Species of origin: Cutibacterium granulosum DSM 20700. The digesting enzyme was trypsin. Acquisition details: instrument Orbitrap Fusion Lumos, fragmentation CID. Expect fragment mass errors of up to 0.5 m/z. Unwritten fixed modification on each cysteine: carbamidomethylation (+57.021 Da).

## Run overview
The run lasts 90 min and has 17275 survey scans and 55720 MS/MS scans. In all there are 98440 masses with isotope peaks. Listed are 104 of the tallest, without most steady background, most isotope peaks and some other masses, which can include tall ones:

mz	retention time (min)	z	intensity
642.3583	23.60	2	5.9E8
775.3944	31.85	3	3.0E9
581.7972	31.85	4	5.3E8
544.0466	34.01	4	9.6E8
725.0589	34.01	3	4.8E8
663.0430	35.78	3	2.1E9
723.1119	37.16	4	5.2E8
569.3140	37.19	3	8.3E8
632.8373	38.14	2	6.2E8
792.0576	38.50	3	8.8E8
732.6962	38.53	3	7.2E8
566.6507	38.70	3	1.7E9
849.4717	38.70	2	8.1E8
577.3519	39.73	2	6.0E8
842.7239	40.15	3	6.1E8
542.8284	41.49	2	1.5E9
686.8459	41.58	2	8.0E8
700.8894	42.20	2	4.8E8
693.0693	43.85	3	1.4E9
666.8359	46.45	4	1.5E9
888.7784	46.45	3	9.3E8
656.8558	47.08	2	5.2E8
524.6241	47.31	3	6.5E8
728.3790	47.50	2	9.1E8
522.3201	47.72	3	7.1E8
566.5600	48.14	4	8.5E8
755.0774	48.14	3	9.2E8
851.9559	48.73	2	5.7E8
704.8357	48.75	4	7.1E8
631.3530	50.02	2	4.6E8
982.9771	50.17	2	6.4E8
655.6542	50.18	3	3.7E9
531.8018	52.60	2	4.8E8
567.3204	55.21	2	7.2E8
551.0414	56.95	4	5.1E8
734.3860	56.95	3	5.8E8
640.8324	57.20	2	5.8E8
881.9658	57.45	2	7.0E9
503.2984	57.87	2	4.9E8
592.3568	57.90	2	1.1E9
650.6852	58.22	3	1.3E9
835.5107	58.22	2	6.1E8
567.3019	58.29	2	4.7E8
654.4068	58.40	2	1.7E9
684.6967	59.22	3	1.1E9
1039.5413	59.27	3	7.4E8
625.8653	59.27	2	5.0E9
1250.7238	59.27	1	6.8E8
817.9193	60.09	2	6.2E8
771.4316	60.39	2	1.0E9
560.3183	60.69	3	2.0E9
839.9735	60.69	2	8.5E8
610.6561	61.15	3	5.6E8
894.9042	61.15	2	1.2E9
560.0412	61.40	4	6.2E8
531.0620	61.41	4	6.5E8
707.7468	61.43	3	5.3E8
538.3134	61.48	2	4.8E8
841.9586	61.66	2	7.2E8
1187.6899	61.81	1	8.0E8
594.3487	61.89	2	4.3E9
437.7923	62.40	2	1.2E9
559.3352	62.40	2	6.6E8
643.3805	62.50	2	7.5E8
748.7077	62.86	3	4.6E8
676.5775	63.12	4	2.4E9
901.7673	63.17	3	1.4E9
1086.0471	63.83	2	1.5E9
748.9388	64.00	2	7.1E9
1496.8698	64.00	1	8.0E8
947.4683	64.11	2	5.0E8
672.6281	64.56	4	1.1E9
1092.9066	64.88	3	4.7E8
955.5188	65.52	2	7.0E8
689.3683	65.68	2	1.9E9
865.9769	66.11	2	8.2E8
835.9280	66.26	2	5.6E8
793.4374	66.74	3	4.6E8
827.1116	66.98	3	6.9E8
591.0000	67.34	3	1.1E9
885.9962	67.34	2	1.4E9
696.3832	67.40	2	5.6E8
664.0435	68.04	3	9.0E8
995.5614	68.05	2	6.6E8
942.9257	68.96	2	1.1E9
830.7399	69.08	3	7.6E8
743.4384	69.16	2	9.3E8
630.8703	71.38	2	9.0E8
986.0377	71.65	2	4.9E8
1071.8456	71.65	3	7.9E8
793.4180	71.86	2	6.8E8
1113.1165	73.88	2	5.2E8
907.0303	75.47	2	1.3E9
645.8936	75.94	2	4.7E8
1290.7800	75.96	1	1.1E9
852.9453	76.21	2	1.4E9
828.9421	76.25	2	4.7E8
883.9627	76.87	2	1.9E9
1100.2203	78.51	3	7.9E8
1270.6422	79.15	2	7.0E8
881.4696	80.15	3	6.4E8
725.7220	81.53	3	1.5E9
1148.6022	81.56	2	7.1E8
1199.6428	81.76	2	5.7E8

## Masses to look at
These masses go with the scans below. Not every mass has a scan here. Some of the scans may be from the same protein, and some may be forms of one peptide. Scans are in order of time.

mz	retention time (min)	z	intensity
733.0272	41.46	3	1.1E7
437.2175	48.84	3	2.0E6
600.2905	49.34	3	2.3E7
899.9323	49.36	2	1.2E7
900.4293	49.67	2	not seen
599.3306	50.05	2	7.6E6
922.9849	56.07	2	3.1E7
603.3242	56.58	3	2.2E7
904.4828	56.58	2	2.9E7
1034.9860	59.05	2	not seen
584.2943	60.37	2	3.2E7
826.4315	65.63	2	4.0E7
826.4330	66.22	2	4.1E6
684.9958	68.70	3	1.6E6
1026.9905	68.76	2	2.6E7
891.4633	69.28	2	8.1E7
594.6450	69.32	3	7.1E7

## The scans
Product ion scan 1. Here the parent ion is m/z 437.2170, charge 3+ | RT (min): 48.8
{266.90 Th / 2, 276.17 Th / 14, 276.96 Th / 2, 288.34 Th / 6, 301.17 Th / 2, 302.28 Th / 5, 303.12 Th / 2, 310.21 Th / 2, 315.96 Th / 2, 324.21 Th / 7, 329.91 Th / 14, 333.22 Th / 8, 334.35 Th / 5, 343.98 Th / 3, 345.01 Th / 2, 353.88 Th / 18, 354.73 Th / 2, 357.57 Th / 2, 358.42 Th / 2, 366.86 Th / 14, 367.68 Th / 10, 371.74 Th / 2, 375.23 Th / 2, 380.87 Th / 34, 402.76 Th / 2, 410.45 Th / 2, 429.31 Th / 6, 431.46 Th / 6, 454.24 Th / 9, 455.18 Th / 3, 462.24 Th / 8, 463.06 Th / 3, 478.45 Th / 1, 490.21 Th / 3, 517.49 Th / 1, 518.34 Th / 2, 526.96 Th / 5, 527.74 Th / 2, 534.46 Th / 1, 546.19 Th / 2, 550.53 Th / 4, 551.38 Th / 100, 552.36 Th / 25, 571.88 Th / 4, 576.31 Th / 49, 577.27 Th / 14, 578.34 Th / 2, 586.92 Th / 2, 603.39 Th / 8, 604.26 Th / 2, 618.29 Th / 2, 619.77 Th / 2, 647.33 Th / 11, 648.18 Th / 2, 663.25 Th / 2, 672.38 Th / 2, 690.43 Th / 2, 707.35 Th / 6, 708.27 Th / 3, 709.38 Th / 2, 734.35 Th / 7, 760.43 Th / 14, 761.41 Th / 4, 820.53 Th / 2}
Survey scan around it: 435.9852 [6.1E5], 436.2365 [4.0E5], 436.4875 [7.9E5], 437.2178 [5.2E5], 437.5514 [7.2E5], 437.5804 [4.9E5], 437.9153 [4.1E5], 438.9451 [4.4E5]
Peak labels:
y2: 333.22
y3: 462.24
y4: 576.31
y5: 707.35
y9^2: 619.77
b4: 490.21
b5: 603.39
b5^2: 302.28
b6: 734.35
y3 iso1: 463.06
y4 iso1: 577.27
b5 iso1: 604.26
y5 iso1: 708.27
Call: AFRDLMNEWK, confident
From: DNA repair protein (L860_04215, A0A9X5R1H4)

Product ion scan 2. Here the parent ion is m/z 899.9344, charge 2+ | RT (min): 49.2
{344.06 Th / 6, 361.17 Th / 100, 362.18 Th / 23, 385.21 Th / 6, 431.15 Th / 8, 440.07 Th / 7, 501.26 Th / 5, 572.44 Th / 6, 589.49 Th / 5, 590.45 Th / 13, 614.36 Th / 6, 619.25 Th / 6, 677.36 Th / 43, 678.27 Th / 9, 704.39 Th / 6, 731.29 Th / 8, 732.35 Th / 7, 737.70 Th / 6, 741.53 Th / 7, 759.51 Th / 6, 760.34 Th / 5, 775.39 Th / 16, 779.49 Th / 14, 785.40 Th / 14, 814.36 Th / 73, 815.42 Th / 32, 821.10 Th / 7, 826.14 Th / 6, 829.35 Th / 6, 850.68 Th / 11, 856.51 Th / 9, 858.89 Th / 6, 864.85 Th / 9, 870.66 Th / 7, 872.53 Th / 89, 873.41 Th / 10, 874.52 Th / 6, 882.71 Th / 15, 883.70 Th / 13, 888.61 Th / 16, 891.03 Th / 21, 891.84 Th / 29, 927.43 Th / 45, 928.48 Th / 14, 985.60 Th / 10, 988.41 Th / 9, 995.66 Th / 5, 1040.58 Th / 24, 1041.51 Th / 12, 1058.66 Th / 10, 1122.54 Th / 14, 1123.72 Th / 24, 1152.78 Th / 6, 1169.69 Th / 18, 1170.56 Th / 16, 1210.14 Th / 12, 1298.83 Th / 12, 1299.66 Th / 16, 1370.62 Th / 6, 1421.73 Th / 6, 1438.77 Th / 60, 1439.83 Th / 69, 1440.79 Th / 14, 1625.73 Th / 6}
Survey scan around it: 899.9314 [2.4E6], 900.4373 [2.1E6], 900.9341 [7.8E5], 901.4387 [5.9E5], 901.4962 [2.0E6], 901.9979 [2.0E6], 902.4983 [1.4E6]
Peak labels:
y2: 361.17
y4: 590.45
y5: 677.36
y6: 814.36
y7: 927.43
y8: 1040.58
y9: 1169.69
y10: 1298.83
b5: 501.26
b7: 759.51
b8: 872.53
b9: 985.60
b10: 1122.54
b13: 1438.77
y4-H2O: 572.44
y9-NH3: 1152.78
b7-H2O: 741.53
b13-NH3: 1421.73
a7: 731.29
precursor-H2O^2: 891.03
precursor-NH3^2: 891.84
y2 iso1: 362.18
y5 iso1: 678.27
y6 iso1: 815.42
b8 iso1: 873.41
y7 iso1: 928.48
y8 iso1: 1041.51
y9 iso1: 1170.56
Call: MVAQAEEILHSNDWR, confident
From: DNA repair protein (L860_04215, A0A9X5R1H4)

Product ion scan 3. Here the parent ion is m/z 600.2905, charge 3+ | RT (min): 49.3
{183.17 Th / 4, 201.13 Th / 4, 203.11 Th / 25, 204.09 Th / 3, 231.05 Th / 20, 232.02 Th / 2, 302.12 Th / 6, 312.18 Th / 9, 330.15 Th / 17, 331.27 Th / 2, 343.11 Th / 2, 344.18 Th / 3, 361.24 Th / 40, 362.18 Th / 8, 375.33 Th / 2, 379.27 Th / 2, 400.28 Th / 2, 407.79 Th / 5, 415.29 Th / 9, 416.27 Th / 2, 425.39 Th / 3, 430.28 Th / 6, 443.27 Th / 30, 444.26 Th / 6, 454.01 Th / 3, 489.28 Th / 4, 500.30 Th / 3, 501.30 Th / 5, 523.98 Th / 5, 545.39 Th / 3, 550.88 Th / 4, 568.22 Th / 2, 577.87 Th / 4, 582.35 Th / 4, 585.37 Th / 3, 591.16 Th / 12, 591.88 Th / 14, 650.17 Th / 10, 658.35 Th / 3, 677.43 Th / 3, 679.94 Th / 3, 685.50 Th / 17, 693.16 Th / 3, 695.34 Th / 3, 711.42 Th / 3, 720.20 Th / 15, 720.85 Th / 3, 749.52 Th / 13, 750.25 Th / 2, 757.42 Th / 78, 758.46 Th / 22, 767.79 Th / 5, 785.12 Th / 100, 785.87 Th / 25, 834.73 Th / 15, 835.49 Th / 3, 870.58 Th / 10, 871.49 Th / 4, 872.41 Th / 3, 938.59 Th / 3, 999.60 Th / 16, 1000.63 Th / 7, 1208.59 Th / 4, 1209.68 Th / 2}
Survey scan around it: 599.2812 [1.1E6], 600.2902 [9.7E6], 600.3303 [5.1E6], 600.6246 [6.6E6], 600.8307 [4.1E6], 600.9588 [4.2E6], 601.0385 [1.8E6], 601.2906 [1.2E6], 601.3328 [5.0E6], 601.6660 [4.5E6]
Same neutral mass as scan 2, at another charge and at about the same time. Recurring here: that scan's b5, y2 and y5.
Peak labels:
y2: 361.24
y5: 677.43
y6^2: 407.79
y9^2: 585.37
y10^2: 650.17
y11^2: 685.50
y12^2: 749.52
y13^2: 785.12
y14^2: 834.73
b2: 231.05
b3: 302.12
b4: 430.28
b5: 501.30
b11: 1209.68
b13^2: 720.20
y2-NH3: 344.18
a2: 203.11
y2 iso1: 362.18
Call: MVAQAEEILHSNDWR, confident
From: DNA repair protein (L860_04215, A0A9X5R1H4)

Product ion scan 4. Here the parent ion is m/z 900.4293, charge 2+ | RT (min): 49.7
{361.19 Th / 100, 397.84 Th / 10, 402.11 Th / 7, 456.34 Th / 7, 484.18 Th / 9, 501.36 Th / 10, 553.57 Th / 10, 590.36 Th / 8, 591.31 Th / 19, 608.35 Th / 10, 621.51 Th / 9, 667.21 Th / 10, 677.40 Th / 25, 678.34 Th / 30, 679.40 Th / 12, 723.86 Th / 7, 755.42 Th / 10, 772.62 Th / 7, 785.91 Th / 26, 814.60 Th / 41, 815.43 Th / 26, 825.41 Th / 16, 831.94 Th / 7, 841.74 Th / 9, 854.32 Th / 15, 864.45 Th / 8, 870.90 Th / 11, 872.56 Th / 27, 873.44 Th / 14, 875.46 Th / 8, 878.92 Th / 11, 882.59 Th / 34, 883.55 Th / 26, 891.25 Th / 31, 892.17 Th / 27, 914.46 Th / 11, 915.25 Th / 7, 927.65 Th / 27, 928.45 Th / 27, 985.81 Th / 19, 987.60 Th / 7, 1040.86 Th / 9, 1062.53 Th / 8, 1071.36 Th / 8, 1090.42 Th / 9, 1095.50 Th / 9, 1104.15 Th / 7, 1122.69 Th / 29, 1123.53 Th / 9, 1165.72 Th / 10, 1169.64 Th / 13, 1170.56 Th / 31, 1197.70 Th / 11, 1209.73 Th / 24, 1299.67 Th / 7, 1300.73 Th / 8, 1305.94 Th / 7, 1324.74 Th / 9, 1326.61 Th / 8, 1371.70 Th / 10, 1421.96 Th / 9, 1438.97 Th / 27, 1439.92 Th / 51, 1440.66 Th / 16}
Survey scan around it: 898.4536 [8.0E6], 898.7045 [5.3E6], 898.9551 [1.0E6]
Compared with scan 2, the neutral mass is about 0.99 Da heavier. The peaks in common include that scan's b5, b8, b10 and y2.
Peak labels:
y2: 361.19
y4: 591.31
y5: 678.34
y7: 928.45
y9: 1170.56
y10: 1299.67
b5: 501.36
b8: 872.56
b10: 1122.69
b11: 1209.73
b12: 1324.74
b13: 1439.92
b5-NH3: 484.18
a4: 402.11
precursor-H2O^2: 891.25
y5 iso1: 679.40
b8 iso1: 873.44
b10 iso1: 1123.53
Call: MVAQAEEILHSN[Deamidated]DWR, likely or MVAQAEEILHSNDWR picked at isotope +1, unlikely
From: DNA repair protein (L860_04215, A0A9X5R1H4)

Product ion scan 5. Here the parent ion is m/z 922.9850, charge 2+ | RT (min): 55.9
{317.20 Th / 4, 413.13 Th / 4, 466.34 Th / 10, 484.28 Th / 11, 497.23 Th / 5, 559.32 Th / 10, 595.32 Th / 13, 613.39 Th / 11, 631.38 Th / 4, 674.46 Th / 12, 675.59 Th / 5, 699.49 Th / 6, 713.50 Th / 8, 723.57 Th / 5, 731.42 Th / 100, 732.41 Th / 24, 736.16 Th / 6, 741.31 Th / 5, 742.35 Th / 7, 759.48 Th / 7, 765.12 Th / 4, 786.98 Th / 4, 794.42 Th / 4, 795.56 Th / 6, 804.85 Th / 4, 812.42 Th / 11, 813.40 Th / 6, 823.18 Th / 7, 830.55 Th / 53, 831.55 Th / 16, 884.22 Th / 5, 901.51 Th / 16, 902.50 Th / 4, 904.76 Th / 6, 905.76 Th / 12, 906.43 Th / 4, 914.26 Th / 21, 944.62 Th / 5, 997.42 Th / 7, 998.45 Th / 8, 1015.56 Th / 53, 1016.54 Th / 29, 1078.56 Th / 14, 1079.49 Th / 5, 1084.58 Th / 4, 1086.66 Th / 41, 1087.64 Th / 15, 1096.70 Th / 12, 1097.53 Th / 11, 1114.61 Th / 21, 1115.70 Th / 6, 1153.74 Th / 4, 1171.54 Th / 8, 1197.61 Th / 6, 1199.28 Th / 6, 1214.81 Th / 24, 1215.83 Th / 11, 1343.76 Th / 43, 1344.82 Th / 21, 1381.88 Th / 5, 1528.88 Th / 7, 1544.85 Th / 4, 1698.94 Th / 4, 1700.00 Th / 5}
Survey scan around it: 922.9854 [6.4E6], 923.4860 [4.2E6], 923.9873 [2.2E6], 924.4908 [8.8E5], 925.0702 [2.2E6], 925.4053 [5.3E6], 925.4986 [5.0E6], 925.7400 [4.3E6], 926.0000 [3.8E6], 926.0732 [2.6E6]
Peak labels:
y3: 317.20
y5: 559.32
y6: 674.46
y7: 731.42
y8: 830.55
y9: 901.51
y10: 1015.56
y11: 1086.66
y12: 1214.81
y13: 1343.76
y16^2: 823.18
b6: 631.38
b7: 759.48
b9: 944.62
b11: 1114.61
b12: 1171.54
b15: 1528.88
b17: 1698.94
y7-H2O: 713.50
y12-NH3: 1197.61
b5-H2O: 484.28
b6-H2O: 613.39
b7-H2O: 741.31
b7-NH3: 742.35
b10-NH3: 998.45
b11-H2O: 1096.70
b12-H2O: 1153.74
b14-H2O: 1381.88
b8-H2O or y8-H2O: 812.42
precursor-H2O^2: 914.26
y6 iso1: 675.59
y7 iso1: 732.41
y8 iso1: 831.55
y9 iso1: 902.50
y10 iso1: 1016.54
y11 iso1: 1087.64
b11 iso1: 1115.70
y12 iso1: 1215.83
y13 iso1: 1344.82
b17 iso1: 1700.00
Call: LSTSIEQANAVGDLEGLK, confident
From: DNA repair protein (L860_04215, A0A9X5R1H4)

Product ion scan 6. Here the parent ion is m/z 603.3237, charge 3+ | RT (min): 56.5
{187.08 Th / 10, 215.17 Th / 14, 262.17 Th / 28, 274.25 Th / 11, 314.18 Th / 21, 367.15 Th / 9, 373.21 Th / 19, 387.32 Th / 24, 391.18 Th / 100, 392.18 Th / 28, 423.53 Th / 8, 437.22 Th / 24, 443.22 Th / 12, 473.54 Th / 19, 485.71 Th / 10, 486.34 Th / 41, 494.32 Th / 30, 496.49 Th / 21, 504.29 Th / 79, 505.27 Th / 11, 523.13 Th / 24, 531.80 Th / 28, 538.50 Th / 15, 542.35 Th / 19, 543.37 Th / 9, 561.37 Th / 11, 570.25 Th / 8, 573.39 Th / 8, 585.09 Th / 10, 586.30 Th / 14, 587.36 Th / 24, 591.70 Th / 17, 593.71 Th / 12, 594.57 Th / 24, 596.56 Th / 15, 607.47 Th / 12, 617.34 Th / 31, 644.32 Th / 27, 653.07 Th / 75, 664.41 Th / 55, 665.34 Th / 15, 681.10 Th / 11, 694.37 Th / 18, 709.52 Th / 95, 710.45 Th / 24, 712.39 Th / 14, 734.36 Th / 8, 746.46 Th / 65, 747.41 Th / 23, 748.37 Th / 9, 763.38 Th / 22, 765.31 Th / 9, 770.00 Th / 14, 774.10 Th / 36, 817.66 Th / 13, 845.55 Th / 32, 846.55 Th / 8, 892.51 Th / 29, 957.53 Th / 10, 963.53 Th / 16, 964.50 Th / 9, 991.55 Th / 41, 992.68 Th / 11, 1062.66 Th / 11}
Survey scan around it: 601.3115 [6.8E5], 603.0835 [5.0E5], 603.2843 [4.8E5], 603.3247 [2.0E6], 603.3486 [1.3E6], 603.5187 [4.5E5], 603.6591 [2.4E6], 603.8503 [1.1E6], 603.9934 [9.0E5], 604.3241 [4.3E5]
Peak labels:
y2: 262.17
y3: 391.18
y4: 504.29
y5: 617.34
y6: 746.46
y7: 845.55
y7^2: 423.53
y9^2: 538.50
b8: 963.53
b9: 1062.66
b9^2: 531.80
b10^2: 596.56
b11^2: 653.07
b12^2: 709.52
b13^2: 774.10
y3-H2O: 373.21
y8-NH3: 957.53
b5-H2O or b10-H2O^2: 587.36
b14^2 or y14-H2O^2: 817.66
y3 iso1: 392.18
y4 iso1: 505.27
y6 iso1: 747.41
y7 iso1: 846.55
b8 iso1: 964.50
Call: RFTSLQTEVELLESR, confident
From: DNA repair protein (L860_04215, A0A9X5R1H4)

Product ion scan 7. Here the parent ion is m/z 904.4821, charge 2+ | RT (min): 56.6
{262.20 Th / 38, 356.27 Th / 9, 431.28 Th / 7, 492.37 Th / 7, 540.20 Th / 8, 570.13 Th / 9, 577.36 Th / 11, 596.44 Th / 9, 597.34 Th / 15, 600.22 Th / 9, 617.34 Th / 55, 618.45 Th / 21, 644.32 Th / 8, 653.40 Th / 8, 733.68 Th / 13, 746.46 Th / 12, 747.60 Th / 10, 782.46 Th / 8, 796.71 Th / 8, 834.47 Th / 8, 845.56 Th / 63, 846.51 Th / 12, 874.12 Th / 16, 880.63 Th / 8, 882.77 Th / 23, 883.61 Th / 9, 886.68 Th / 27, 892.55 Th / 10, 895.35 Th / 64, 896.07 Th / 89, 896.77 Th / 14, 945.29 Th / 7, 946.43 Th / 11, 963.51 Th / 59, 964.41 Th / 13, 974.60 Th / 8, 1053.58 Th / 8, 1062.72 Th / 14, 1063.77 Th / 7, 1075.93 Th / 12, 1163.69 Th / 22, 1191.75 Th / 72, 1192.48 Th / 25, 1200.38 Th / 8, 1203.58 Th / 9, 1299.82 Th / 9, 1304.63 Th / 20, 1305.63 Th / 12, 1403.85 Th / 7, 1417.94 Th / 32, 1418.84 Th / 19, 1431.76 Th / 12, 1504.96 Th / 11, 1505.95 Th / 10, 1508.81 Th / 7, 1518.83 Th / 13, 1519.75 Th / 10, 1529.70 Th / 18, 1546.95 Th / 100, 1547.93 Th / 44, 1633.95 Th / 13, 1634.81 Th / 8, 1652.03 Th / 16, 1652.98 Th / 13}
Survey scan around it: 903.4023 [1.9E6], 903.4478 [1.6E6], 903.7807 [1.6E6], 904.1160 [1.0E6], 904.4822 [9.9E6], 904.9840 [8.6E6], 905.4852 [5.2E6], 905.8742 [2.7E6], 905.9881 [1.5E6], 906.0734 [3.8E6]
The same neutral mass as scan 6, at another charge and at about the same time. The peaks in common include scan 6's b8, b9, b10^2, y2, y5, y6 and y7.
Peak labels:
y2: 262.20
y5: 617.34
y6: 746.46
y7: 845.56
y8: 974.60
y9: 1075.93
y10: 1203.58
y12: 1403.85
y13: 1504.96
y14: 1652.03
b4: 492.37
b6: 733.68
b7: 834.47
b8: 963.51
b9: 1062.72
b10: 1191.75
b10^2: 596.44
b11: 1304.63
b12: 1417.94
b13: 1546.95
b14: 1633.95
y11-NH3: 1299.82
a5: 577.36
a10: 1163.69
precursor-H2O^2: 895.35
y5 iso1: 618.45
y7 iso1: 846.51
b8 iso1: 964.41
b9 iso1: 1063.77
b11 iso1: 1305.63
b12 iso1: 1418.84
y13 iso1: 1505.95
b13 iso1: 1547.93
b14 iso1: 1634.81
y14 iso1: 1652.98
Call: RFTSLQTEVELLESR, confident
From: DNA repair protein (L860_04215, A0A9X5R1H4)

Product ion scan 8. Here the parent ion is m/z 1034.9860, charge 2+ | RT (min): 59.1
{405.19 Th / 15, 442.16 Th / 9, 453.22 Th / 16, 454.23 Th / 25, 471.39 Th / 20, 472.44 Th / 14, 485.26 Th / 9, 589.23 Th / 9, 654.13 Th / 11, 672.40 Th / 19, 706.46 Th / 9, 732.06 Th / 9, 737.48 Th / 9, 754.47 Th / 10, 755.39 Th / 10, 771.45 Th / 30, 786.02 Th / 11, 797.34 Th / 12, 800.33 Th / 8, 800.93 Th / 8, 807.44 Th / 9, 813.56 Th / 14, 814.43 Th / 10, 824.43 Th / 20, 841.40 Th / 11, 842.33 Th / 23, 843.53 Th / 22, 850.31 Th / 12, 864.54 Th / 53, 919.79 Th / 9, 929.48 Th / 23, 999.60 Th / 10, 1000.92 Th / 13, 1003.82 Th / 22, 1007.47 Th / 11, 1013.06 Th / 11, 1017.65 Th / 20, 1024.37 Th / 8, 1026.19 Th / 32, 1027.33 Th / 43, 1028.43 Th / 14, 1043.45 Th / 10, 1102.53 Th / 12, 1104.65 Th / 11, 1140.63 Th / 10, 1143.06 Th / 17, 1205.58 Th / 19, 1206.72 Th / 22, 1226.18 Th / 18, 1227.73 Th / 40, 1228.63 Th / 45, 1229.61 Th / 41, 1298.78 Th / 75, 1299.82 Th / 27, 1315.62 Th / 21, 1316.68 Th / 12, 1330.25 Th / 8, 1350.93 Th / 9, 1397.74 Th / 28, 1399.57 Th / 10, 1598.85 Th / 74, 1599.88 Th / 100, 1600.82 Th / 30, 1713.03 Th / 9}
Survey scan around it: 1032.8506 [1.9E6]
Peak labels:
y10: 1228.63
y11: 1315.62
y14: 1598.85
b5: 471.39
b8: 754.47
b9: 841.40
b5-H2O: 453.22
b5-NH3: 454.23
b8-NH3: 737.48
b9-NH3: 824.43
b11-H2O: 1007.47
precursor-H2O^2: 1026.19
y10 iso1: 1229.61
y11 iso1: 1316.68
Call: SVGQVPDASPSEAM[Oxidation]EFFVR, possible
From: DNA repair protein (L860_04215, A0A9X5R1H4), if the peptide is right

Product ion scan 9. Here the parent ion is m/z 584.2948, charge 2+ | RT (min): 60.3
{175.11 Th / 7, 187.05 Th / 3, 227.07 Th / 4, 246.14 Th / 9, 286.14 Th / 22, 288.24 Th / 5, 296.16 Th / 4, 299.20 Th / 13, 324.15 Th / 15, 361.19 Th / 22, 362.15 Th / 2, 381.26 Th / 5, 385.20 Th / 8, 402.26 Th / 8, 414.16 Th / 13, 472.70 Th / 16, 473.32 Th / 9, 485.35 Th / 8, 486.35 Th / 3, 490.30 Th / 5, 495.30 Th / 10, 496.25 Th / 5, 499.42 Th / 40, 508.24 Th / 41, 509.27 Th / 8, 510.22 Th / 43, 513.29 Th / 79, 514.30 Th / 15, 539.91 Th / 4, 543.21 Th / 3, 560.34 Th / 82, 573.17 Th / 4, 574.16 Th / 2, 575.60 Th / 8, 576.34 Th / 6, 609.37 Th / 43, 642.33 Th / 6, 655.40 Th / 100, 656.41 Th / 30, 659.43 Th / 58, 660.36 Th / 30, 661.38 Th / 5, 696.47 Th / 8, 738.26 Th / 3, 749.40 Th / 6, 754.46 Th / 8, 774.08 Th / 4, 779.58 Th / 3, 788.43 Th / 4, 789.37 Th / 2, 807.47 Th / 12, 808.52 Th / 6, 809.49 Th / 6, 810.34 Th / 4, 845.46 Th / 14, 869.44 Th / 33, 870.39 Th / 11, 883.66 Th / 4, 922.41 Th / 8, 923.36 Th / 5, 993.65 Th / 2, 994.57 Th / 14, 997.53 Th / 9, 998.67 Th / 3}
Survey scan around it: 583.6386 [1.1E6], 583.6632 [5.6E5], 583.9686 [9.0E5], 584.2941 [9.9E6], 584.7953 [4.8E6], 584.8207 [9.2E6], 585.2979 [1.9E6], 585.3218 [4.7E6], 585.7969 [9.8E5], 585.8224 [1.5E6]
Peak labels:
y1: 175.11
y2: 246.14
y3: 361.19
y4: 508.24
y5: 655.40
y6: 754.46
y7: 869.44
y8: 997.53
y8^2: 499.42
b3: 299.20
b4: 414.16
b5: 513.29
b7: 807.47
b8: 922.41
b5-H2O: 495.30
b6-H2O: 642.33
y3 iso1: 362.15
y4 iso1: 509.27
b5 iso1: 514.30
y5 iso1: 656.41
b7 iso1: 808.52
y7 iso1: 870.39
b8 iso1: 923.36
y8 iso1: 998.67
Call: GIQDVFFDAR, confident
From: DNA repair protein (L860_04215, A0A9X5R1H4)

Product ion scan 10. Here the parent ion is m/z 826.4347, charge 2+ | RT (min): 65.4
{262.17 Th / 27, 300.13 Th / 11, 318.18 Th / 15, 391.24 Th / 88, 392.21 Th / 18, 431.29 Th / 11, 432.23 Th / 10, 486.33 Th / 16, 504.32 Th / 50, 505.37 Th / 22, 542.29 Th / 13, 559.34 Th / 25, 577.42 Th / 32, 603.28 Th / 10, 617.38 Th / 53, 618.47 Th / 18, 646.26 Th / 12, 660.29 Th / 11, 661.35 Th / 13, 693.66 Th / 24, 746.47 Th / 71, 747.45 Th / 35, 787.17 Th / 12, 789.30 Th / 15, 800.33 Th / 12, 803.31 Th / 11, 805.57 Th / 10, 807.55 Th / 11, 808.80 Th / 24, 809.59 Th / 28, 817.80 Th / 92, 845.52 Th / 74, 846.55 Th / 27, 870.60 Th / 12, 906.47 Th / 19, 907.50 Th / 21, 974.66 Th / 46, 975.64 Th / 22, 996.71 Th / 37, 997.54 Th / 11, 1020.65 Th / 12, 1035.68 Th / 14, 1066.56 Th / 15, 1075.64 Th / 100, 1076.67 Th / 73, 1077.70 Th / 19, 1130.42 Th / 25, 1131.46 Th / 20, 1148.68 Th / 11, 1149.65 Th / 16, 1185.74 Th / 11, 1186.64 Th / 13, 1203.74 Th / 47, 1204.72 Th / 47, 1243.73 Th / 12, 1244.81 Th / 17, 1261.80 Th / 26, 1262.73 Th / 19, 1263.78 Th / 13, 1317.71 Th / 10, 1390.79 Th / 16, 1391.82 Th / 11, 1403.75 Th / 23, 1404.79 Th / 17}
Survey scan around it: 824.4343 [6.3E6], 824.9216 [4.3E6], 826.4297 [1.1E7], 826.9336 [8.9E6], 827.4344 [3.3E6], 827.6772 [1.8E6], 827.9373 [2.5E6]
Relative to scan 6, the neutral mass is about 156.09 Da lighter. Shared peaks include that scan's y2, y3, y4, y5, y6 and y7. Moved by the same mass: scan 6's b8 to 807.55 (b7 here), b9 to 906.47 (b8 here).
Peak labels:
y2: 262.17
y3: 391.24
y4: 504.32
y5: 617.38
y6: 746.47
y7: 845.52
y8: 974.66
y9: 1075.64
y10: 1203.74
y12: 1403.75
b5: 577.42
b7: 807.55
b8: 906.47
b9: 1035.68
b10: 1148.68
b11: 1261.80
b12: 1390.79
y4-H2O: 486.33
y10-NH3: 1186.64
b3-H2O: 318.18
b4-H2O: 431.29
b5-H2O: 559.34
b6-H2O: 660.29
b6-NH3: 661.35
b11-H2O: 1243.73
precursor-H2O^2: 817.80
y3 iso1: 392.21
y4 iso1: 505.37
y5 iso1: 618.47
y6 iso1: 747.45
y7 iso1: 846.55
y8 iso1: 975.64
y9 iso1: 1076.67
b11 iso1: 1262.73
b12 iso1: 1391.82
y12 iso1: 1404.79
Call: FTSLQTEVELLESR, confident
From: DNA repair protein (L860_04215, A0A9X5R1H4)

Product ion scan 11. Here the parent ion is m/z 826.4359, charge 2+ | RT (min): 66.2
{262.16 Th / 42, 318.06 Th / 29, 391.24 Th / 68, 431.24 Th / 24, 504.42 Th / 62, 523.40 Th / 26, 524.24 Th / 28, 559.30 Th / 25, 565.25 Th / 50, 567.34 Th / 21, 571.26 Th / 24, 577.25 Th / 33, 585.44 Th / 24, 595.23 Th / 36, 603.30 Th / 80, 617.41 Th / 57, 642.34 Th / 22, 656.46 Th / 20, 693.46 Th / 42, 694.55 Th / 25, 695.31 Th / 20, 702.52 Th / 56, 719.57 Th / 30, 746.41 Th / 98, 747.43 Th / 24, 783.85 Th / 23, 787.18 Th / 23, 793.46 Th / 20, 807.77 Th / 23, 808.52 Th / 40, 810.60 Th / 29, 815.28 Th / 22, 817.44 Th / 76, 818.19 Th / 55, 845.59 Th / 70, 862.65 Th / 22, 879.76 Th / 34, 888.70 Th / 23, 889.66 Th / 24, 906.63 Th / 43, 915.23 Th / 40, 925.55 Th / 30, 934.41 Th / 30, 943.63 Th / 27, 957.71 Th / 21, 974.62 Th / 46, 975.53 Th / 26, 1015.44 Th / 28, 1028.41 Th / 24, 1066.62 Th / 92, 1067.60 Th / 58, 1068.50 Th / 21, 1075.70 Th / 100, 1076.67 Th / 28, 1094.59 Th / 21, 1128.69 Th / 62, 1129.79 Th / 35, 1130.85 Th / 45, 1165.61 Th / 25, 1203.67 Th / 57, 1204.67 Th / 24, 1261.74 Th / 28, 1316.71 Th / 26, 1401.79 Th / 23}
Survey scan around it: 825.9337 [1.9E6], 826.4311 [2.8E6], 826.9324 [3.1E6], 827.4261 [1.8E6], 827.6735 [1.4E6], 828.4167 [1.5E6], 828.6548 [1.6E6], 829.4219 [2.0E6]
The same precursor as scan 10. The peaks in common include that scan's y3, y4, y5, y6, y7, y8, y9 and y10.
Peak labels:
y2: 262.16
y3: 391.24
y4: 504.42
y5: 617.41
y6: 746.41
y7: 845.59
y8: 974.62
y9: 1075.70
y10: 1203.67
y11: 1316.71
y12^2: 702.52
b5: 577.25
b8: 906.63
b11: 1261.74
b3-H2O: 318.06
b4-H2O: 431.24
b5-H2O: 559.30
precursor-H2O^2: 817.44
y6 iso1: 747.43
y8 iso1: 975.53
y9 iso1: 1076.67
y10 iso1: 1204.67
Call: FTSLQTEVELLESR, confident
From: DNA repair protein (L860_04215, A0A9X5R1H4)

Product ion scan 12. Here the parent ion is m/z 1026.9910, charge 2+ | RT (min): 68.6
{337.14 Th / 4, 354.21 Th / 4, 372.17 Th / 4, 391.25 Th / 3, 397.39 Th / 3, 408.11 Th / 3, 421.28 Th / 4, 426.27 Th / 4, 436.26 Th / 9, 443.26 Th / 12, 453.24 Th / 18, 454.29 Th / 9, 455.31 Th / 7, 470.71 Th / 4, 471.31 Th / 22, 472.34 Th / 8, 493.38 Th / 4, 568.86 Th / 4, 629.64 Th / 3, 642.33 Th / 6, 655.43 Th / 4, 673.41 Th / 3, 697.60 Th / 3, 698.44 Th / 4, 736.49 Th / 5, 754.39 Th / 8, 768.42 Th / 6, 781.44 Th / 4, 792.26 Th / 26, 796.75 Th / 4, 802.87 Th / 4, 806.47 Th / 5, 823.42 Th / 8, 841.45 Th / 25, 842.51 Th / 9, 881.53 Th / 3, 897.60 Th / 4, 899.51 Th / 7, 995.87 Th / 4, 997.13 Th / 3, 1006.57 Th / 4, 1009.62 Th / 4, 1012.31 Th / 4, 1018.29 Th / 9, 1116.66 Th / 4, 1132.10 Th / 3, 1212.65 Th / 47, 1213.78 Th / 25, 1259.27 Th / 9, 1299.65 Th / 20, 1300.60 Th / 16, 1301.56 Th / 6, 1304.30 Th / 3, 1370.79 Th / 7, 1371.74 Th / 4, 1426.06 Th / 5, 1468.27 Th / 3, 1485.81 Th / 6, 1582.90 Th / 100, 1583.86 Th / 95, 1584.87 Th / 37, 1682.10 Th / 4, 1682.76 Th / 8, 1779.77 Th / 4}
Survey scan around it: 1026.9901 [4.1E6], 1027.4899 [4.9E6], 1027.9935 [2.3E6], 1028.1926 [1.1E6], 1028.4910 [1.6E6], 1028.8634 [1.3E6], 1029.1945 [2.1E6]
Peak labels:
y3: 421.28
y7: 899.51
y10: 1212.65
y11: 1299.65
y12: 1370.79
y14: 1582.90
y14^2: 792.26
b4: 372.17
b5: 471.31
b8: 754.39
b9: 841.45
b17: 1779.77
y7-H2O: 881.53
b4-H2O: 354.21
b5-H2O: 453.24
b8-H2O: 736.49
b9-H2O: 823.42
a5: 443.26
a7: 655.43
precursor-H2O^2: 1018.29
b5 iso1: 472.34
b9 iso1: 842.51
y10 iso1: 1213.78
y11 iso1: 1300.60
y12 iso1: 1371.74
y14 iso1: 1583.86
Call: SVGQVPDASPSEAMEFFVR, confident
From: DNA repair protein (L860_04215, A0A9X5R1H4)

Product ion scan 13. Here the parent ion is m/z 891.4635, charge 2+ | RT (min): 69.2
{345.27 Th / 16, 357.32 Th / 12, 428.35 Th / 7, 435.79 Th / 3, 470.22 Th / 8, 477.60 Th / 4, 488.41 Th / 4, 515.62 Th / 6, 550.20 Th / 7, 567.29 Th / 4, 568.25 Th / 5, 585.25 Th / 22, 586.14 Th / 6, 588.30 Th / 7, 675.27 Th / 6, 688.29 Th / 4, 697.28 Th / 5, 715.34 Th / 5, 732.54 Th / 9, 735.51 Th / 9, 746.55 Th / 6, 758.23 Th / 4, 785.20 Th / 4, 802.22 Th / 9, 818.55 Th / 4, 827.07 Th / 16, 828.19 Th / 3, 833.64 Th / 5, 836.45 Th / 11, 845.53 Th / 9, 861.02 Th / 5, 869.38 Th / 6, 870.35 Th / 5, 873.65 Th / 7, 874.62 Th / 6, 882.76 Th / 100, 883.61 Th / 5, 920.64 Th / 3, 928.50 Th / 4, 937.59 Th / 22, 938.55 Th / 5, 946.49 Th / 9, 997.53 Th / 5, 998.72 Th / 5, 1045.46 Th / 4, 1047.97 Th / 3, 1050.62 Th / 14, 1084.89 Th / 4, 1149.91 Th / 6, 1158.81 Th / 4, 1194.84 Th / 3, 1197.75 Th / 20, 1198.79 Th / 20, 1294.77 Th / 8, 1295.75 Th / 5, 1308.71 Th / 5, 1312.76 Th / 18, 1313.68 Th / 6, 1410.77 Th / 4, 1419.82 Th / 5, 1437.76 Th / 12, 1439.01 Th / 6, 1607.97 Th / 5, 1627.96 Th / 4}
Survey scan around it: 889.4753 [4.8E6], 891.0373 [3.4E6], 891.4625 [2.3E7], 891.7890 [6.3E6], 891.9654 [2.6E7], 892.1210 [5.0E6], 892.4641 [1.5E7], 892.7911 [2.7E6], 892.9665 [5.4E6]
Peak labels:
y3: 345.27
y5: 588.30
y6: 735.51
y7: 836.45
y8: 937.59
y9: 1050.62
y10: 1197.75
y11: 1312.76
y14^2: 827.07
b4: 470.22
b5: 585.25
b6: 732.54
b7: 845.53
b8: 946.49
b10: 1194.84
b11: 1308.71
b12: 1437.76
b14: 1607.97
y8-NH3: 920.64
y11-H2O: 1294.77
b5-H2O: 567.29
b5-NH3: 568.25
b6-NH3: 715.34
b8-H2O: 928.50
b12-H2O: 1419.82
precursor-H2O^2: 882.76
b5 iso1: 586.14
y8 iso1: 938.55
y11 iso1: 1313.68
Call: EALRDFLTTFNEIGR, confident
From: DNA repair protein (L860_04215, A0A9X5R1H4)

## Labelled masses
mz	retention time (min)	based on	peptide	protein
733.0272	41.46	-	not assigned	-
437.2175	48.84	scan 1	AFRDLMNEWK	DNA repair protein (A0A9X5R1H4)
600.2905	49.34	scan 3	MVAQAEEILHSNDWR	DNA repair protein (A0A9X5R1H4)
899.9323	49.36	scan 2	MVAQAEEILHSNDWR	DNA repair protein (A0A9X5R1H4)
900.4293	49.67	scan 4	MVAQAEEILHSN[Deamidated]DWR (uncertain)	DNA repair protein (A0A9X5R1H4)
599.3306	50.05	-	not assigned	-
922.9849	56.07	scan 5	LSTSIEQANAVGDLEGLK	DNA repair protein (A0A9X5R1H4)
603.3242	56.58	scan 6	RFTSLQTEVELLESR	DNA repair protein (A0A9X5R1H4)
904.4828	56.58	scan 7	RFTSLQTEVELLESR	DNA repair protein (A0A9X5R1H4)
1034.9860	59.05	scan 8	SVGQVPDASPSEAM[Oxidation]EFFVR (uncertain)	DNA repair protein (A0A9X5R1H4), if the peptide is right
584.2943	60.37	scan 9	GIQDVFFDAR	DNA repair protein (A0A9X5R1H4)
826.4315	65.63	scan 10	FTSLQTEVELLESR	DNA repair protein (A0A9X5R1H4)
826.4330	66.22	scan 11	FTSLQTEVELLESR	DNA repair protein (A0A9X5R1H4)
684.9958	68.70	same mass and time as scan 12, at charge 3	SVGQVPDASPSEAMEFFVR	DNA repair protein (A0A9X5R1H4)
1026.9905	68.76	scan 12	SVGQVPDASPSEAMEFFVR	DNA repair protein (A0A9X5R1H4)
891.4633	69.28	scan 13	EALRDFLTTFNEIGR	DNA repair protein (A0A9X5R1H4)
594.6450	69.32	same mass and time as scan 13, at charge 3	EALRDFLTTFNEIGR	DNA repair protein (A0A9X5R1H4)

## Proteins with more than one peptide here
- Scans 1, 2, 3, 4, 5, 6, 7, 9, 10, 11, 12 and 13: 8 peptides of DNA repair protein (L860_04215, A0A9X5R1H4). These scans cover residues 29-62, 80-97, 132-146, 228-237, 256-265 and 305-319 of its 414 residues. Scan 8 may belong here too.